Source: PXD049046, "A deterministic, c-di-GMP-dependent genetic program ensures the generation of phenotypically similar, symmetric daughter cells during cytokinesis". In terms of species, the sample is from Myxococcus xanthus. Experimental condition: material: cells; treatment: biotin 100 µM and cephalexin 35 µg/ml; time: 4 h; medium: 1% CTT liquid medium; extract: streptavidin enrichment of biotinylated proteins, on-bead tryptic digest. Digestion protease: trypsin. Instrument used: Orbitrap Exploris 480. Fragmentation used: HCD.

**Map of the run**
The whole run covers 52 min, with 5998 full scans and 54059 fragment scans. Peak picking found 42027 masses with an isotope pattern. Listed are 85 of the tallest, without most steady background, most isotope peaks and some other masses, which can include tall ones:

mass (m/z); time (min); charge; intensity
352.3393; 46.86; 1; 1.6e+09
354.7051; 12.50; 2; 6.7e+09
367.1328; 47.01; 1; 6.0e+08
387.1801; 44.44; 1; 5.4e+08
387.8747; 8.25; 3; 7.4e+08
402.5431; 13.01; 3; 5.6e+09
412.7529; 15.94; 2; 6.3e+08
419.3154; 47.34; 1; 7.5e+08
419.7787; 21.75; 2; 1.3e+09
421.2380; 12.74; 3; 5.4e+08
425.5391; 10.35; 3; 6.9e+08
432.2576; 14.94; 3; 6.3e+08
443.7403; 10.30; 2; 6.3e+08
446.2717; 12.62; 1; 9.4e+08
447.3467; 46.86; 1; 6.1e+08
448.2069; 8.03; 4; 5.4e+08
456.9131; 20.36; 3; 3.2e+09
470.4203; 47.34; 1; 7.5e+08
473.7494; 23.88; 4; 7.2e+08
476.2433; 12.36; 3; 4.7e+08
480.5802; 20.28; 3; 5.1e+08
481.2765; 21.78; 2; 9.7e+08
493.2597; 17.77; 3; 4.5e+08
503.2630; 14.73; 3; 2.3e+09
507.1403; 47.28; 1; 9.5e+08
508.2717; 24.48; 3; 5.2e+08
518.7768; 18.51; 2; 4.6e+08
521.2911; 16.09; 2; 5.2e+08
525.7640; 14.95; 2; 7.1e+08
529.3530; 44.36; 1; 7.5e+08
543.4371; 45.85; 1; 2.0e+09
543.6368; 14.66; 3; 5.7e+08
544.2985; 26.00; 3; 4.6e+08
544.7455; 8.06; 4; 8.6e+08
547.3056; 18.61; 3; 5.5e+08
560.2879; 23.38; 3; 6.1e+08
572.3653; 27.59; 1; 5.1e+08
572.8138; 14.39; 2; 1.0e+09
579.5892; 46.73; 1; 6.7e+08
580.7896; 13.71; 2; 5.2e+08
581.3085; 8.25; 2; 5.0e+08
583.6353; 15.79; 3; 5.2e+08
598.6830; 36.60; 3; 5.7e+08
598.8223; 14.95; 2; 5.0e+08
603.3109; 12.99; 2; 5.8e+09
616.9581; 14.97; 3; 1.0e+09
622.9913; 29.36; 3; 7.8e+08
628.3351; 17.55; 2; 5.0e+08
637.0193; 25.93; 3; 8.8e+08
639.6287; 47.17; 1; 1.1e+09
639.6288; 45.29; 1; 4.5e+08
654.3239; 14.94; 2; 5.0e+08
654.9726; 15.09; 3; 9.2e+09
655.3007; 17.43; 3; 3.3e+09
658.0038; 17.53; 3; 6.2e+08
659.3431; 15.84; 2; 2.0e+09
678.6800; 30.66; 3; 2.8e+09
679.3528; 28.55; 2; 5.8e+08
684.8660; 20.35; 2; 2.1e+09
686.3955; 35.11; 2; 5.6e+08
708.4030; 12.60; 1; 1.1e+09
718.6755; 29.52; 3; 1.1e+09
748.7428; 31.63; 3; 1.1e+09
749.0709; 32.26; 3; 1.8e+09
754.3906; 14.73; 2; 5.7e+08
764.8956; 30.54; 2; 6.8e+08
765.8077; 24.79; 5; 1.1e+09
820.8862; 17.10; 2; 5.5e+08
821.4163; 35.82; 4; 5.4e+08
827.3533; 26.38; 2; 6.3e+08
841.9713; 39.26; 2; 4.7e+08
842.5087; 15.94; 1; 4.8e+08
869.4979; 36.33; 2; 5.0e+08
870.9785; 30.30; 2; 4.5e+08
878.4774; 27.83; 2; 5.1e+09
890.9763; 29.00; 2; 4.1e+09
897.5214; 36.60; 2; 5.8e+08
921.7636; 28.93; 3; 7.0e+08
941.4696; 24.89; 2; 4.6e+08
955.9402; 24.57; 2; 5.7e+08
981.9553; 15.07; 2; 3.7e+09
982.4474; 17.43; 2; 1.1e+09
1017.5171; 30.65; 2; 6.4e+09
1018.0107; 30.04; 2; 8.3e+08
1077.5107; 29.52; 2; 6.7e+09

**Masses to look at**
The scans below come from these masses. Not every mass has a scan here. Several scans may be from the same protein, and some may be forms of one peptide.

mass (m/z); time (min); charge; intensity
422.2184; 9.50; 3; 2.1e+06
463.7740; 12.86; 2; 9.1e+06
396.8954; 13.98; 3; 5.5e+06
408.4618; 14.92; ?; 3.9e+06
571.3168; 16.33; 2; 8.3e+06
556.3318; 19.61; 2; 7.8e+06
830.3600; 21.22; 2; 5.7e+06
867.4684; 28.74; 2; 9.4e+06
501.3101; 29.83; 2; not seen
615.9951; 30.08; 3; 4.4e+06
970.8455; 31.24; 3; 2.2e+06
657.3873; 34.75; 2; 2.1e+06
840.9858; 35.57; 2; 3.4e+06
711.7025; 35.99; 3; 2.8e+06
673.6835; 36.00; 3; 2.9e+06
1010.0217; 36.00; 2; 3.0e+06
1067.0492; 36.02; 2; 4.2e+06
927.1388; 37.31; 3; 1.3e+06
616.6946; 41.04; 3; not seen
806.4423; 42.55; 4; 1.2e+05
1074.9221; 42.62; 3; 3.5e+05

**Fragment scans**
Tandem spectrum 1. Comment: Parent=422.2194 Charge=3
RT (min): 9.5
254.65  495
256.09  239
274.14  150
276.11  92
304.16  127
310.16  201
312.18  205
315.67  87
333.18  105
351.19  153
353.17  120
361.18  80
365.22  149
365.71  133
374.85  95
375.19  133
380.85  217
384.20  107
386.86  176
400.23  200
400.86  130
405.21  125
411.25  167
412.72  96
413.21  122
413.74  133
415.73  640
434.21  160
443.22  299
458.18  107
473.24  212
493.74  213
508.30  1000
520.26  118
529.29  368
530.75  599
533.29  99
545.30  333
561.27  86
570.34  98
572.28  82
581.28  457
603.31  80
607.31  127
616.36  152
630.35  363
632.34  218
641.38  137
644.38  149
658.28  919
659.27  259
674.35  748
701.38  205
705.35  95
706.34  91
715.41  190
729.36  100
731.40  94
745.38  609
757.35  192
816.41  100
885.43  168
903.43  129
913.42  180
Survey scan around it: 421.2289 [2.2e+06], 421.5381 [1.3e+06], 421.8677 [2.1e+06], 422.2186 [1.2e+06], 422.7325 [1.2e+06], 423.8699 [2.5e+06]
Ions assigned: y(2) (312.18) | y(3) (411.25) | y(4) (508.30) | y(4)^2 (254.65) | b(6) (658.28) | b(7) (757.35)
Candidates:
  DGRAEEVPVHR: 0.90
Source protein: L-seryl-tRNA(Sec) selenium transferase (selA, Q1D729)

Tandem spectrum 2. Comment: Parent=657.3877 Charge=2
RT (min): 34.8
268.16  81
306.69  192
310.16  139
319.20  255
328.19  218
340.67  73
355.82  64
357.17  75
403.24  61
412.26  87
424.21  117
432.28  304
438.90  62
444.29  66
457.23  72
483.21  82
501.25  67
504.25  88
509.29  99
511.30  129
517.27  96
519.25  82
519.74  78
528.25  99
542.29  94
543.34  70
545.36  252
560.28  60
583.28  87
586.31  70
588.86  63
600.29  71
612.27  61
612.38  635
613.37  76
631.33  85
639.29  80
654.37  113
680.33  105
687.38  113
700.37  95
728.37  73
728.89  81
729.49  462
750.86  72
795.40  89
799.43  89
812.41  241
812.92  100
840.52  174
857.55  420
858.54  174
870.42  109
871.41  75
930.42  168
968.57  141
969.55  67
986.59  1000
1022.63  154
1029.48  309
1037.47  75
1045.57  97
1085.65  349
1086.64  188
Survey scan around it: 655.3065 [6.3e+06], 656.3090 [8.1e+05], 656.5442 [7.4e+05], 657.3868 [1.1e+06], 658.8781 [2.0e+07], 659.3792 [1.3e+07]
Ions assigned: y(3) (319.20) | y(4) (432.28) | y(5) (545.36) | y(7) (729.49) | y(8) (857.55) | y(9) (986.59) | y(10) (1085.65) | y(10)^2 (543.34) | b(3) (328.19) | b(4) (457.23) | y(8)-NH3 (840.52) | y(9)-H2O (968.57) | y(9)-NH3 (969.55) | b(6)-NH3 (639.29) | int(VEQ) (357.17)
Candidates:
  DLVEQALLLTAK: 0.99
Source protein: TssC1 N-terminal domain-containing protein (MXAN_0113, Q1DG27)

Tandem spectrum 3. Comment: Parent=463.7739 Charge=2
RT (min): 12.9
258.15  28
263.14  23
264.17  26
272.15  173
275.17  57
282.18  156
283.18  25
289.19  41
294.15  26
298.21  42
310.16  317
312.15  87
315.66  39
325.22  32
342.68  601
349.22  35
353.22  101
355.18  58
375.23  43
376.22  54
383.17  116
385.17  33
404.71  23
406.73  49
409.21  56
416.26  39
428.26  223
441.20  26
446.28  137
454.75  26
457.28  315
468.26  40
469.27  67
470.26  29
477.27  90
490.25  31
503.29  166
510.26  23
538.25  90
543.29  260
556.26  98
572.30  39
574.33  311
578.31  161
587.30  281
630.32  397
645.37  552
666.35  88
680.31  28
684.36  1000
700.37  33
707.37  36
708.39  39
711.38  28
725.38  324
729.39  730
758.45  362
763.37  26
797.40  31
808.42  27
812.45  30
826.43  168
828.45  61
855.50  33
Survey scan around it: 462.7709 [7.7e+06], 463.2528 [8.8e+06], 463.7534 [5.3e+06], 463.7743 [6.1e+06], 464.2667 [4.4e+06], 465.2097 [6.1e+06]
Ions assigned: y(4) (416.26) | y(5) (503.29) | y(6) (574.33) | y(7) (645.37) | y(8) (758.45) | y(9)^2 (428.26) | b(3) (282.18) | b(4) (353.22) | b(3)-H2O (264.17) | a(4) (325.22) | int(SAV) (258.15)
Candidates:
  APLAASAVAR: 0.99
Source protein: L-seryl-tRNA(Sec) selenium transferase (selA, Q1D729)
Further peaks fit a co-eluting peptide: VTFTTTGAK [z=2] - y(3) (275.17) | y(5) (477.27) | y(6) (578.31) | y(7) (725.38) | y(8) (826.43)

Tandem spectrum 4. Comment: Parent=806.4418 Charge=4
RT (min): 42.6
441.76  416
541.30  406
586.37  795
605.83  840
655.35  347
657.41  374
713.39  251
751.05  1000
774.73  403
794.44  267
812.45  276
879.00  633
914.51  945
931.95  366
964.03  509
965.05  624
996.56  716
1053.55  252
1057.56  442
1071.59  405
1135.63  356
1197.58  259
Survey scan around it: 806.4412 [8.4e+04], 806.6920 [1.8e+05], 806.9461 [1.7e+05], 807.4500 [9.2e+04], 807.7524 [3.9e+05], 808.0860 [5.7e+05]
Ions assigned: y(6) (586.37) | y(7) (657.41) | y(9)^2 (441.76) | y(11) (996.56) | y(18)^2 (879.00) | y(19)^2 (914.51) | y(20)^2 (964.03) | b(7) (713.39) | b(8) (812.45) | b(22)^2 (1057.56) | b(8)-H2O (794.44)
Candidates:
  ELTVAQAVAAGADVVAFSGDKLLGGPQAGVVVGR: 0.90
Source protein: L-seryl-tRNA(Sec) selenium transferase (selA, Q1D729)

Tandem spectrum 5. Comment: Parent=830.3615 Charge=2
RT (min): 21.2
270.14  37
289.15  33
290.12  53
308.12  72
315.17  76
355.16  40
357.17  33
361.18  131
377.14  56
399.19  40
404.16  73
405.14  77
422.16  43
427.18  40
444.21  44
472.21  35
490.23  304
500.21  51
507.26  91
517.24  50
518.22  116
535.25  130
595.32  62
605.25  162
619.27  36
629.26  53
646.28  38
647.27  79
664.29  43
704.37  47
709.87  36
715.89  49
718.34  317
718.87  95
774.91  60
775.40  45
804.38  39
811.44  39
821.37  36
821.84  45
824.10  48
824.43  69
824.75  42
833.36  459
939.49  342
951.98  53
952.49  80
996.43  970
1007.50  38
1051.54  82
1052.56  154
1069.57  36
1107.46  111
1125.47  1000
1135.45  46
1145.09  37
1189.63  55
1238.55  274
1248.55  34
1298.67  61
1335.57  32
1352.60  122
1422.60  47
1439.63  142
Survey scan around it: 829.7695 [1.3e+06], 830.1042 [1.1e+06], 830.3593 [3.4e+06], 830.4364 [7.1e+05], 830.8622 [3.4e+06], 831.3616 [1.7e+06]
Ions assigned: y(3) (361.18) | y(4) (490.23) | y(5) (605.25) | y(6) (718.34) | y(7) (833.36) | y(8) (996.43) | y(9) (1125.47) | y(10) (1238.55) | y(11) (1352.60) | y(12) (1439.63) | b(3) (308.12) | b(5) (535.25) | b(6) (664.29) | y(4)-H2O (472.21) | y(9)-H2O (1107.46) | y(11)-NH3 (1335.57) | y(12)-NH3 (1422.60) | b(3)-H2O (290.12) | b(4)-H2O (404.16) | b(4)-NH3 (405.14) | b(5)-H2O (517.24) | b(5)-NH3 (518.22) | b(6)-H2O (646.28) | b(6)-NH3 (647.27) | precursor-NH3^2 (821.84) | int(SNL) (315.17) | int(NLE) (357.17) | int(SNLE) (444.21)
Candidates:
  GYSNLEYDLDEGER: 0.99
Source protein: L-seryl-tRNA(Sec) selenium transferase (selA, Q1D729)

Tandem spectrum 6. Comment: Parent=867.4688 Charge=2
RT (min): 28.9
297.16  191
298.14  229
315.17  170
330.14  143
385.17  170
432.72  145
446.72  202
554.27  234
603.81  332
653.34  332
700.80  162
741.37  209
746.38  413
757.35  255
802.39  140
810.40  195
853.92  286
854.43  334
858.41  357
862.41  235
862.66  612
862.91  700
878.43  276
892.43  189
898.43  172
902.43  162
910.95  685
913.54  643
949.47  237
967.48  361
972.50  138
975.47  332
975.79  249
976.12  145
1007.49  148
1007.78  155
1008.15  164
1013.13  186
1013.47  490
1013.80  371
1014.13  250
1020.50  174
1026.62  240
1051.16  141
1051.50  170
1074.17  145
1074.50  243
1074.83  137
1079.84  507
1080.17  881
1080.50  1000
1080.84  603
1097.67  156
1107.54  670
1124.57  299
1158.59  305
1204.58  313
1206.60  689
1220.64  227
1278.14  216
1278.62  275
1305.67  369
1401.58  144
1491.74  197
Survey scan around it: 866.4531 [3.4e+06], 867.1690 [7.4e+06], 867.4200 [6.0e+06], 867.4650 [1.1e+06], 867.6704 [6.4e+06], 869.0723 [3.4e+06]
Ions assigned: y(9) (913.54) | y(10) (1026.62) | y(11) (1097.67) | b(9) (878.43) | b(10) (975.47) | b(3)-H2O (298.14)
Candidates:
  LSDYSAALGPESALLVK: 0.90
Source protein: L-seryl-tRNA(Sec) selenium transferase (selA, Q1D729)

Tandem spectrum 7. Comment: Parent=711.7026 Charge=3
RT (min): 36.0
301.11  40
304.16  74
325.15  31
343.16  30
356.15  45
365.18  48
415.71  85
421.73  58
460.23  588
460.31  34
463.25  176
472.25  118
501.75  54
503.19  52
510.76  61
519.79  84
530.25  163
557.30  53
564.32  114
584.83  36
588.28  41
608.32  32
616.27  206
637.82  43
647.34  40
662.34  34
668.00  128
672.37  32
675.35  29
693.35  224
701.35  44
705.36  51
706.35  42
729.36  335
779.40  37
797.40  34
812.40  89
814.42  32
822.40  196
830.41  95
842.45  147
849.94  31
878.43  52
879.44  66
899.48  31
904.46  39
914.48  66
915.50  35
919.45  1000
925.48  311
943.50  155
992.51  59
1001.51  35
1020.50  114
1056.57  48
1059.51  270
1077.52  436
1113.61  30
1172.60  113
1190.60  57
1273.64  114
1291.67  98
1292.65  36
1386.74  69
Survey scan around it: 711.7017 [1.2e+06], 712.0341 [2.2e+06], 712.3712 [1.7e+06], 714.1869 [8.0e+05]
Ions assigned: y(2) (304.16) | y(4) (564.32) | y(5) (693.35) | y(6) (822.40) | y(7) (919.45) | y(7)^2 (460.23) | y(8) (1020.50) | y(8)^2 (510.76) | y(9) (1077.52) | y(10) (1190.60) | y(11) (1291.67) | b(6) (616.27) | b(7) (729.36) | b(8) (842.45) | b(9) (943.50) | b(10) (1056.57) | b(11) (1113.61) | y(5)-H2O (675.35) | y(8)-H2O^2 (501.75) | y(9)-H2O (1059.51) | y(9)-H2O^2 (530.25) | y(10)-H2O (1172.60) | y(11)-H2O (1273.64) | y(11)-NH3^2 (637.82) | y(12)-H2O (1386.74) | y(14)-H2O^2 (830.41) | y(18)-H2O^2 (1001.51) | b(9)-H2O (925.48) | a(6) (588.28) | a(9) (915.50) | int(PSSA) (343.16) | int(PEE) (356.15) | int(PSSAC[Carbamidomethyl]) (503.19)
Candidates:
  LPSSAC[Carbamidomethyl]ILTLGTPEEFLER: 0.99
Source protein: L-seryl-tRNA(Sec) selenium transferase (selA, Q1D729)

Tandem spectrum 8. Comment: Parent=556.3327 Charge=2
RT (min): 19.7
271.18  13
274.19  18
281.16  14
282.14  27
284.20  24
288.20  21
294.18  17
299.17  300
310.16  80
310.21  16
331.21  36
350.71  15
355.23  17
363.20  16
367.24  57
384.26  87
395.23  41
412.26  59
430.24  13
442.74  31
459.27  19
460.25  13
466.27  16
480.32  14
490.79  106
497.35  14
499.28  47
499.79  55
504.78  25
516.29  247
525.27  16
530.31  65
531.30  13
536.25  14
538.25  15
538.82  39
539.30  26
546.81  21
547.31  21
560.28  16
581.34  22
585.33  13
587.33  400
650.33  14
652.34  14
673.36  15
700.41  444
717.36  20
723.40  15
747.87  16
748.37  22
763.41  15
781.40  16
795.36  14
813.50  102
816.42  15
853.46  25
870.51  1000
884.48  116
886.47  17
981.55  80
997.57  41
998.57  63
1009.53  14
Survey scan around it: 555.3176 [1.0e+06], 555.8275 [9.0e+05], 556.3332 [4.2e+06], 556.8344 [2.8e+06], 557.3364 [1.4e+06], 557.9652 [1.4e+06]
Ions assigned: y(2) (274.19) | y(3) (331.21) | y(4) (459.27) | y(5) (516.29) | y(6) (587.33) | y(7) (700.41) | y(7)^2 (350.71) | y(8) (813.50) | y(9) (870.51) | y(10) (998.57) | y(10)^2 (499.79) | b(3) (299.17) | b(4) (412.26) | y(10)-NH3 (981.55) | b(3)-H2O (281.16) | b(3)-NH3 (282.14) | b(4)-NH3 (395.23) | a(3) (271.18) | a(4) (384.26) | int(GLL) (284.20) | int(GLLA) (355.23)
Candidates:
  LQGLLAGQGVR: 0.99
Source protein: L-seryl-tRNA(Sec) selenium transferase (selA, Q1D729)

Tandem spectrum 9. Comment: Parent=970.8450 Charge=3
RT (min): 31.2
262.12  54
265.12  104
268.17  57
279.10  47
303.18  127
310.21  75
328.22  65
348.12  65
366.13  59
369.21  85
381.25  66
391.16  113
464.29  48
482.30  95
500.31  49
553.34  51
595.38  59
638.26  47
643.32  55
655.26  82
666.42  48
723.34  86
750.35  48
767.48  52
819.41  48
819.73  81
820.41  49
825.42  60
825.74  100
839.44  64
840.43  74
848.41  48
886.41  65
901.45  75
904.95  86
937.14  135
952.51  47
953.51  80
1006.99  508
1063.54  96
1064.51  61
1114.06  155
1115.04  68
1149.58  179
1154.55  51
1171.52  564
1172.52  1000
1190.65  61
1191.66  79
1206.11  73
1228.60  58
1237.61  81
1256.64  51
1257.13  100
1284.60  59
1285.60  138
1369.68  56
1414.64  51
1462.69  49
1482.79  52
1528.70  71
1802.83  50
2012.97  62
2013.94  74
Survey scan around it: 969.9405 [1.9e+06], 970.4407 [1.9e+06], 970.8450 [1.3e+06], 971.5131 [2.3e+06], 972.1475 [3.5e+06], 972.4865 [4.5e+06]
Ions assigned: y(13) (1462.69) | y(16)^2 (901.45) | y(18) (2012.97) | y(18)^2 (1006.99) | y(19)^2 (1063.54) | y(20)^2 (1114.06) | y(21)^2 (1149.58) | y(22)^2 (1206.11) | y(23)^2 (1256.64) | b(3) (328.22) | b(5) (500.31) | y(11)-H2O (1228.60) | y(13)-NH3^2 (723.34) | b(3)-H2O (310.21) | b(4)-H2O (381.25) | b(5)-H2O (482.30) | b(6)-H2O (595.38) | b(7)-H2O (666.42) | b(8)-H2O (767.48) | y(23)^2 isotope (1257.13)
Candidates:
  LLTATLATLPNPELSEADKDEKIELGE: 0.90
Source protein: Lipoprotein (HNV28_35840, A0A4Y6CHB2)
Further peaks fit a co-eluting peptide: TYFNELPGMYFTGDGAR [z=2] - b(2) (265.12) | y(3) (303.18) | y(8) (886.41) | y(11) (1171.52) | y(12) (1284.60)

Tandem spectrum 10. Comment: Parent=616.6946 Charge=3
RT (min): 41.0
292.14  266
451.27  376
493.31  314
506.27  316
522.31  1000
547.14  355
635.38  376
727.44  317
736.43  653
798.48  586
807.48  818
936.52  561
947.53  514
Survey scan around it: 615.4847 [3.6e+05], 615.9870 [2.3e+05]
Ions assigned: y(3) (451.27) | y(4) (522.31) | y(5) (635.38) | y(6) (736.43) | y(7) (807.48) | y(8) (936.52) | b(7) (727.44) | b(8) (798.48)
Candidates:
  VDKLTVAALEATLALYR as its M+1 isotope: 0.99
Source protein: L-seryl-tRNA(Sec) selenium transferase (selA, Q1D729)

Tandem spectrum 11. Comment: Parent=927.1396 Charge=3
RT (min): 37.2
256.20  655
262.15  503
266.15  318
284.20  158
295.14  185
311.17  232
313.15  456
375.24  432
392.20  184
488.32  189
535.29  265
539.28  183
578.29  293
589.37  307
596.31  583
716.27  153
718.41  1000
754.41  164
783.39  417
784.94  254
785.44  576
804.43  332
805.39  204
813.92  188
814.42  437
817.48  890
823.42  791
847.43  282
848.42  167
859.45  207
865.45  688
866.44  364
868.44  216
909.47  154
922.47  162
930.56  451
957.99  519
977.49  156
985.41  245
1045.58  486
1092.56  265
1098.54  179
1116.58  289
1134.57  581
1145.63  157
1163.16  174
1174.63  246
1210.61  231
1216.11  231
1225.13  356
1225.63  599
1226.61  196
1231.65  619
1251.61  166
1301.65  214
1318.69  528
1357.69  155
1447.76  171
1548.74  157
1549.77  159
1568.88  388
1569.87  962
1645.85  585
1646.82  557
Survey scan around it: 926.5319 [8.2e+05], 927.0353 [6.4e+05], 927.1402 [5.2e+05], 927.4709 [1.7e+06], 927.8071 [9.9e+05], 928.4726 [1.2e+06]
Ions assigned: y(2) (262.15) | y(3) (375.24) | y(4) (488.32) | y(5) (589.37) | y(6) (718.41) | y(7) (817.48) | y(8) (930.56) | y(9) (1045.58) | y(10) (1174.63) | y(12) (1318.69) | y(15) (1645.85) | y(15)^2 (823.42) | y(17)^2 (909.47) | y(18)^2 (957.99) | y(21)^2 (1092.56) | y(24)^2 (1225.13) | b(7) (596.31) | b(10) (865.45) | b(13) (1134.57) | b(14) (1231.65) | b(17) (1548.74) | y(12)-NH3 (1301.65) | y(15)-H2O^2 (814.42) | y(24)-H2O^2 (1216.11) | b(4)-H2O (313.15) | b(7)-H2O (578.29) | b(10)-H2O (847.43) | b(13)-H2O (1116.58) | int(PPA) (266.15) | int(PPAPTA) (535.29) | int(PTAPTA) (539.28) | y(24)^2 isotope (1225.63)
Candidates:
  AASTPPAPTAPTAPTESGEDLVETLLSR: 0.99
Source protein: TssC1 N-terminal domain-containing protein (MXAN_0113, Q1DG27)

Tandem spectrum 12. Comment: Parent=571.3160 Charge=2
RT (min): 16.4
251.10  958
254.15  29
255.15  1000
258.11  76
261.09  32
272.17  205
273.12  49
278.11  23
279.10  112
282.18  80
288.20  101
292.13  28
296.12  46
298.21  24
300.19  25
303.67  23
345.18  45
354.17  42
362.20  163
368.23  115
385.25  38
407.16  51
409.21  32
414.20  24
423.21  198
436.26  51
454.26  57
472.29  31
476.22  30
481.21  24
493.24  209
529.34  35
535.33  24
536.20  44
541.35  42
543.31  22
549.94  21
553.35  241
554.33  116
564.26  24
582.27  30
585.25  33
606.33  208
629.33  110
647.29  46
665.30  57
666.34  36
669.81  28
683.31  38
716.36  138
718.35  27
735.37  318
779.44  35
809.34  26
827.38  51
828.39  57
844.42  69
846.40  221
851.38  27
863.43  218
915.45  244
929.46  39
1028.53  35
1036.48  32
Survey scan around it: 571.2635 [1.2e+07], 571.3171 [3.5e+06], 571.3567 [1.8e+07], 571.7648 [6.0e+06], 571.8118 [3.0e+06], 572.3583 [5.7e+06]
Ions assigned: y(2) (288.20) | y(5) (629.33) | y(6) (716.36) | y(7) (844.42) | y(8) (915.45) | y(9) (1028.53) | b(3) (298.21) | y(7)-NH3 (827.38)
Candidates:
  LLAQSPEDLR: 0.90
Source protein: L-seryl-tRNA(Sec) selenium transferase (selA, Q1D729)
Further peaks fit a co-eluting peptide: DYQELMNTK [z=2] - b(2) (279.10) | y(3) (362.20) | b(3) (407.16) | y(4) (493.24) | b(4) (536.20) | y(5) (606.33) | y(6) (735.37) | y(7) (863.43)

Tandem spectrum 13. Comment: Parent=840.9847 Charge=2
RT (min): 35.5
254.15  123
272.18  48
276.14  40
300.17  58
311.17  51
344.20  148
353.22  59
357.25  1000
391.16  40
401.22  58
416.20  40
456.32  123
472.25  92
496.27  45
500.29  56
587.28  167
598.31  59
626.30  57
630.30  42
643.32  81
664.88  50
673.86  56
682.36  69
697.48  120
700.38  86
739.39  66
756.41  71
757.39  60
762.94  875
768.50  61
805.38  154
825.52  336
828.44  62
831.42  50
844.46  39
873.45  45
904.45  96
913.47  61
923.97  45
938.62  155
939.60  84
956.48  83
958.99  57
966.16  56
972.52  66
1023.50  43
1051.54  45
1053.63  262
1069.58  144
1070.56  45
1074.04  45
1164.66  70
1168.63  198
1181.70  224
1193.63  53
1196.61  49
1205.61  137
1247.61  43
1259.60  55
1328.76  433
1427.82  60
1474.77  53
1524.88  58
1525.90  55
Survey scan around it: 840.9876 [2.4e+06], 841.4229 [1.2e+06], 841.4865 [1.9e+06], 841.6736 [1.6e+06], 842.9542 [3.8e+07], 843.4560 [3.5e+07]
Ions assigned: y(3) (357.25) | y(4) (456.32) | y(8) (768.50) | y(9) (825.52) | y(11) (1053.63) | y(12) (1181.70) | y(13) (1328.76) | y(13)^2 (664.88) | y(14) (1427.82) | y(15) (1524.88) | y(15)^2 (762.94) | b(3) (254.15) | b(4) (353.22) | b(5) (500.29) | y(12)-NH3 (1164.66) | int(FQ) (276.14) | int(PVF) (344.20) | int(FQD) (391.16) | int(PVFQD) (587.28)
Candidates:
  GVPVFQDLGAGALVPLK: 0.99
Source protein: L-seryl-tRNA(Sec) selenium transferase (selA, Q1D729)

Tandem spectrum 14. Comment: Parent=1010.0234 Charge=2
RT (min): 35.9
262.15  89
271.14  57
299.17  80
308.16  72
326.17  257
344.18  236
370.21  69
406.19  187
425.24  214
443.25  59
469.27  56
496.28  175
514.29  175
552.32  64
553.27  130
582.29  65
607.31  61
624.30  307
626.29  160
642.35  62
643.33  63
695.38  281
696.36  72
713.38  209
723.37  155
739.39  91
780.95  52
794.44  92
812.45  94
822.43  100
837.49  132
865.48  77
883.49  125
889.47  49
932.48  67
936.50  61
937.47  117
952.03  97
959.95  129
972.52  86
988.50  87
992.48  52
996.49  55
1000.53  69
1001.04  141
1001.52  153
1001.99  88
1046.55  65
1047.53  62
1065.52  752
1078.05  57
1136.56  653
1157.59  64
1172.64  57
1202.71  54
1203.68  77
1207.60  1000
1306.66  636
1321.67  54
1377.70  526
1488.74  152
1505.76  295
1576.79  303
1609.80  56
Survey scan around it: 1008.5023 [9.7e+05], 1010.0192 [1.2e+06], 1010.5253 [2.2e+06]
Ions assigned: y(4) (406.19) | y(5) (553.27) | y(6) (624.30) | y(7) (723.37) | y(8) (822.43) | y(9) (937.47) | y(11) (1065.52) | y(12) (1136.56) | y(13) (1207.60) | y(14) (1306.66) | y(15) (1377.70) | y(16) (1505.76) | y(17) (1576.79) | b(3) (344.18) | b(4) (443.25) | b(5) (514.29) | b(6) (642.35) | b(7) (713.38) | b(8) (812.45) | b(9) (883.49) | y(16)-NH3 (1488.74) | b(3)-H2O (326.17) | b(4)-H2O (425.24) | b(5)-H2O (496.28) | b(7)-H2O (695.38) | b(7)-NH3 (696.36) | b(8)-H2O (794.44) | b(9)-H2O (865.48) | precursor-NH3^2 (1001.52) | int(AQA) (271.14) | int(VAQ) (299.17) | int(VAQA) (370.21)
Candidates:
  ELTVAQAVAAGADVVAFSGDK: 0.99
Source protein: L-seryl-tRNA(Sec) selenium transferase (selA, Q1D729)

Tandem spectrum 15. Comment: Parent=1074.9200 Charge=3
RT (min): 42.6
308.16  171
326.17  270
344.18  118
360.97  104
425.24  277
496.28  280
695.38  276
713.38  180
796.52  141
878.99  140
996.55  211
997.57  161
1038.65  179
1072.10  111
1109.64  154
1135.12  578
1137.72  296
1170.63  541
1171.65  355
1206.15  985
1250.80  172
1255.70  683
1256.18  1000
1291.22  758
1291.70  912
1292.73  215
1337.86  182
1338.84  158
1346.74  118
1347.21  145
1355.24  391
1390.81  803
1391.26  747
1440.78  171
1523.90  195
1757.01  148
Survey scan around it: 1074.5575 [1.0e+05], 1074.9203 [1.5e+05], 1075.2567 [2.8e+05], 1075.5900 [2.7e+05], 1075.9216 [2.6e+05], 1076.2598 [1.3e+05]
Same neutral mass as scan 4, in a different charge state and at about the same time. The peaks in common include that scan's b(7), y(11) and y(18)^2.
Ions assigned: y(11) (996.55) | y(12) (1109.64) | y(18)^2 (878.99) | y(24)^2 (1135.12) | y(25)^2 (1170.63) | y(26)^2 (1206.15) | y(27)^2 (1255.70) | y(28)^2 (1291.22) | y(29)^2 (1355.24) | b(3) (344.18) | b(7) (713.38) | y(29)-NH3^2 (1346.74) | b(3)-H2O (326.17) | b(4)-H2O (425.24) | b(5)-H2O (496.28) | b(7)-H2O (695.38)
Candidates:
  ELTVAQAVAAGADVVAFSGDKLLGGPQAGVVVGR: 0.90
Source protein: L-seryl-tRNA(Sec) selenium transferase (selA, Q1D729)
Further peaks fit a co-eluting peptide: MFMDTDASLVEINPLVILK [z=2] - y(9) (1038.65) | y(10) (1137.72) | y(11) (1250.80) | y(14) (1523.90)

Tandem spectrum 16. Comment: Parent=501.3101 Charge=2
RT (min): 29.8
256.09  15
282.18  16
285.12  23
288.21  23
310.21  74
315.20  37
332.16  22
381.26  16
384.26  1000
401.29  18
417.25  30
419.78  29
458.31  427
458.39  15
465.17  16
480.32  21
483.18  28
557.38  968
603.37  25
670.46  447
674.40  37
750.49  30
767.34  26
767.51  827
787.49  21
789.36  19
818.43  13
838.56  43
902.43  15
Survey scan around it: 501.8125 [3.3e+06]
Ions assigned: y(2) (288.21) | y(3) (401.29) | y(4) (458.31) | y(5) (557.38) | y(6) (670.46) | y(7) (767.51) | y(7)^2 (384.26) | y(8) (838.56) | y(8)^2 (419.78) | b(3) (332.16) | y(7)-NH3 (750.49) | int(APL) (282.18) | int(PLV) (310.21) | int(PLVGL) (480.32)
Candidates:
  YAPLVGLLR: 0.99
Source protein: L-seryl-tRNA(Sec) selenium transferase (selA, Q1D729)

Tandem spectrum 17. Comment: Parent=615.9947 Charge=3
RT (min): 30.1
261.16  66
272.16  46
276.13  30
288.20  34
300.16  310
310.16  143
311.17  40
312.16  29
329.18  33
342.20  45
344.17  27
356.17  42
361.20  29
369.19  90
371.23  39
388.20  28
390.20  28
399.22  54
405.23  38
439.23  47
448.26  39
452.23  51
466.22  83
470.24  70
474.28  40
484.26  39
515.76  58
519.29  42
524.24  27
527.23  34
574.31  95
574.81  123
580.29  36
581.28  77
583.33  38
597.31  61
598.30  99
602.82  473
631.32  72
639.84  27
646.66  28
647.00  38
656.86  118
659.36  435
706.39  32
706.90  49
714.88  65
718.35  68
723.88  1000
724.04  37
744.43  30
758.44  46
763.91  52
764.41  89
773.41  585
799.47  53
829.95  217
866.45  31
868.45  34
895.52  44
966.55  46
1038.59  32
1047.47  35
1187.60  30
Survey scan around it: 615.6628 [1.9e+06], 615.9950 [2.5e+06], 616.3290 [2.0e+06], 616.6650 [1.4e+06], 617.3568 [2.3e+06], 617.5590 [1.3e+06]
Ions assigned: y(3) (405.23) | y(5) (631.32) | y(10)^2 (574.31) | y(11)^2 (602.82) | y(12)^2 (659.36) | y(13)^2 (723.88) | y(14)^2 (773.41) | y(15)^2 (829.95) | b(3) (300.16) | b(4) (399.22) | y(3)-NH3 (388.20) | y(11)-NH3 (1187.60) | y(13)-H2O^2 (714.88) | y(14)-H2O^2 (764.41) | a(3) (272.16) | a(4) (371.23) | int(ELV) (342.20) | int(GFR) (361.20) | y(10)^2 isotope (574.81)
Candidates:
  GELVEIGGGFRVPEVMR as its M+1 isotope: 0.99
Source protein: L-seryl-tRNA(Sec) selenium transferase (selA, Q1D729)

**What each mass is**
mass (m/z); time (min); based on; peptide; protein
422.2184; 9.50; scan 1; DGRAEEVPVHR; selA
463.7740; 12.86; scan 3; APLAASAVAR; selA
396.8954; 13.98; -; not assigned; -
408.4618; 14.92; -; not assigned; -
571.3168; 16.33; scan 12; LLAQSPEDLR; selA
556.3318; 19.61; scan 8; LQGLLAGQGVR; selA
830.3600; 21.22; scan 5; GYSNLEYDLDEGER; selA
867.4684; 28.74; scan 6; LSDYSAALGPESALLVK; selA
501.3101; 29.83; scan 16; YAPLVGLLR; selA
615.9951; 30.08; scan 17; GELVEIGGGFRVPEVMR as its M+1 isotope; selA
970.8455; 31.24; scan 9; LLTATLATLPNPELSEADKDEKIELGE; Lipoprotein (A0A4Y6CHB2)
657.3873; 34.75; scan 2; DLVEQALLLTAK; TssC1 N-terminal domain-containing protein (Q1DG27)
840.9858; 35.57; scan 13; GVPVFQDLGAGALVPLK; selA
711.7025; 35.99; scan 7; LPSSAC[Carbamidomethyl]ILTLGTPEEFLER; selA
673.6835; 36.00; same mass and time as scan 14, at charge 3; ELTVAQAVAAGADVVAFSGDK; selA
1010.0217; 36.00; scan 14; ELTVAQAVAAGADVVAFSGDK; selA
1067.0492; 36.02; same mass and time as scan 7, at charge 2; LPSSAC[Carbamidomethyl]ILTLGTPEEFLER; selA
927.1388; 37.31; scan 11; AASTPPAPTAPTAPTESGEDLVETLLSR; TssC1 N-terminal domain-containing protein (Q1DG27)
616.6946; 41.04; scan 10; VDKLTVAALEATLALYR as its M+1 isotope; selA
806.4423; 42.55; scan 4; ELTVAQAVAAGADVVAFSGDKLLGGPQAGVVVGR; selA
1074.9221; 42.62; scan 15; ELTVAQAVAAGADVVAFSGDKLLGGPQAGVVVGR; selA

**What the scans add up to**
- Scans 1, 3, 4, 5, 6, 7, 8, 10, 12, 13, 14, 15, 16 and 17: 13 peptides of L-seryl-tRNA(Sec) selenium transferase (selA, Q1D729). These scans cover residues 101-110, 117-130, 134-142, 178-194, 211-227, 255-271, 278-311, 329-366, 372-382 and 402-420 of its 465 residues.
- Scans 2 and 11: 2 peptides of TssC1 N-terminal domain-containing protein (MXAN_0113, Q1DG27). These scans cover residues 139-166 and 210-221 of its 560 residues.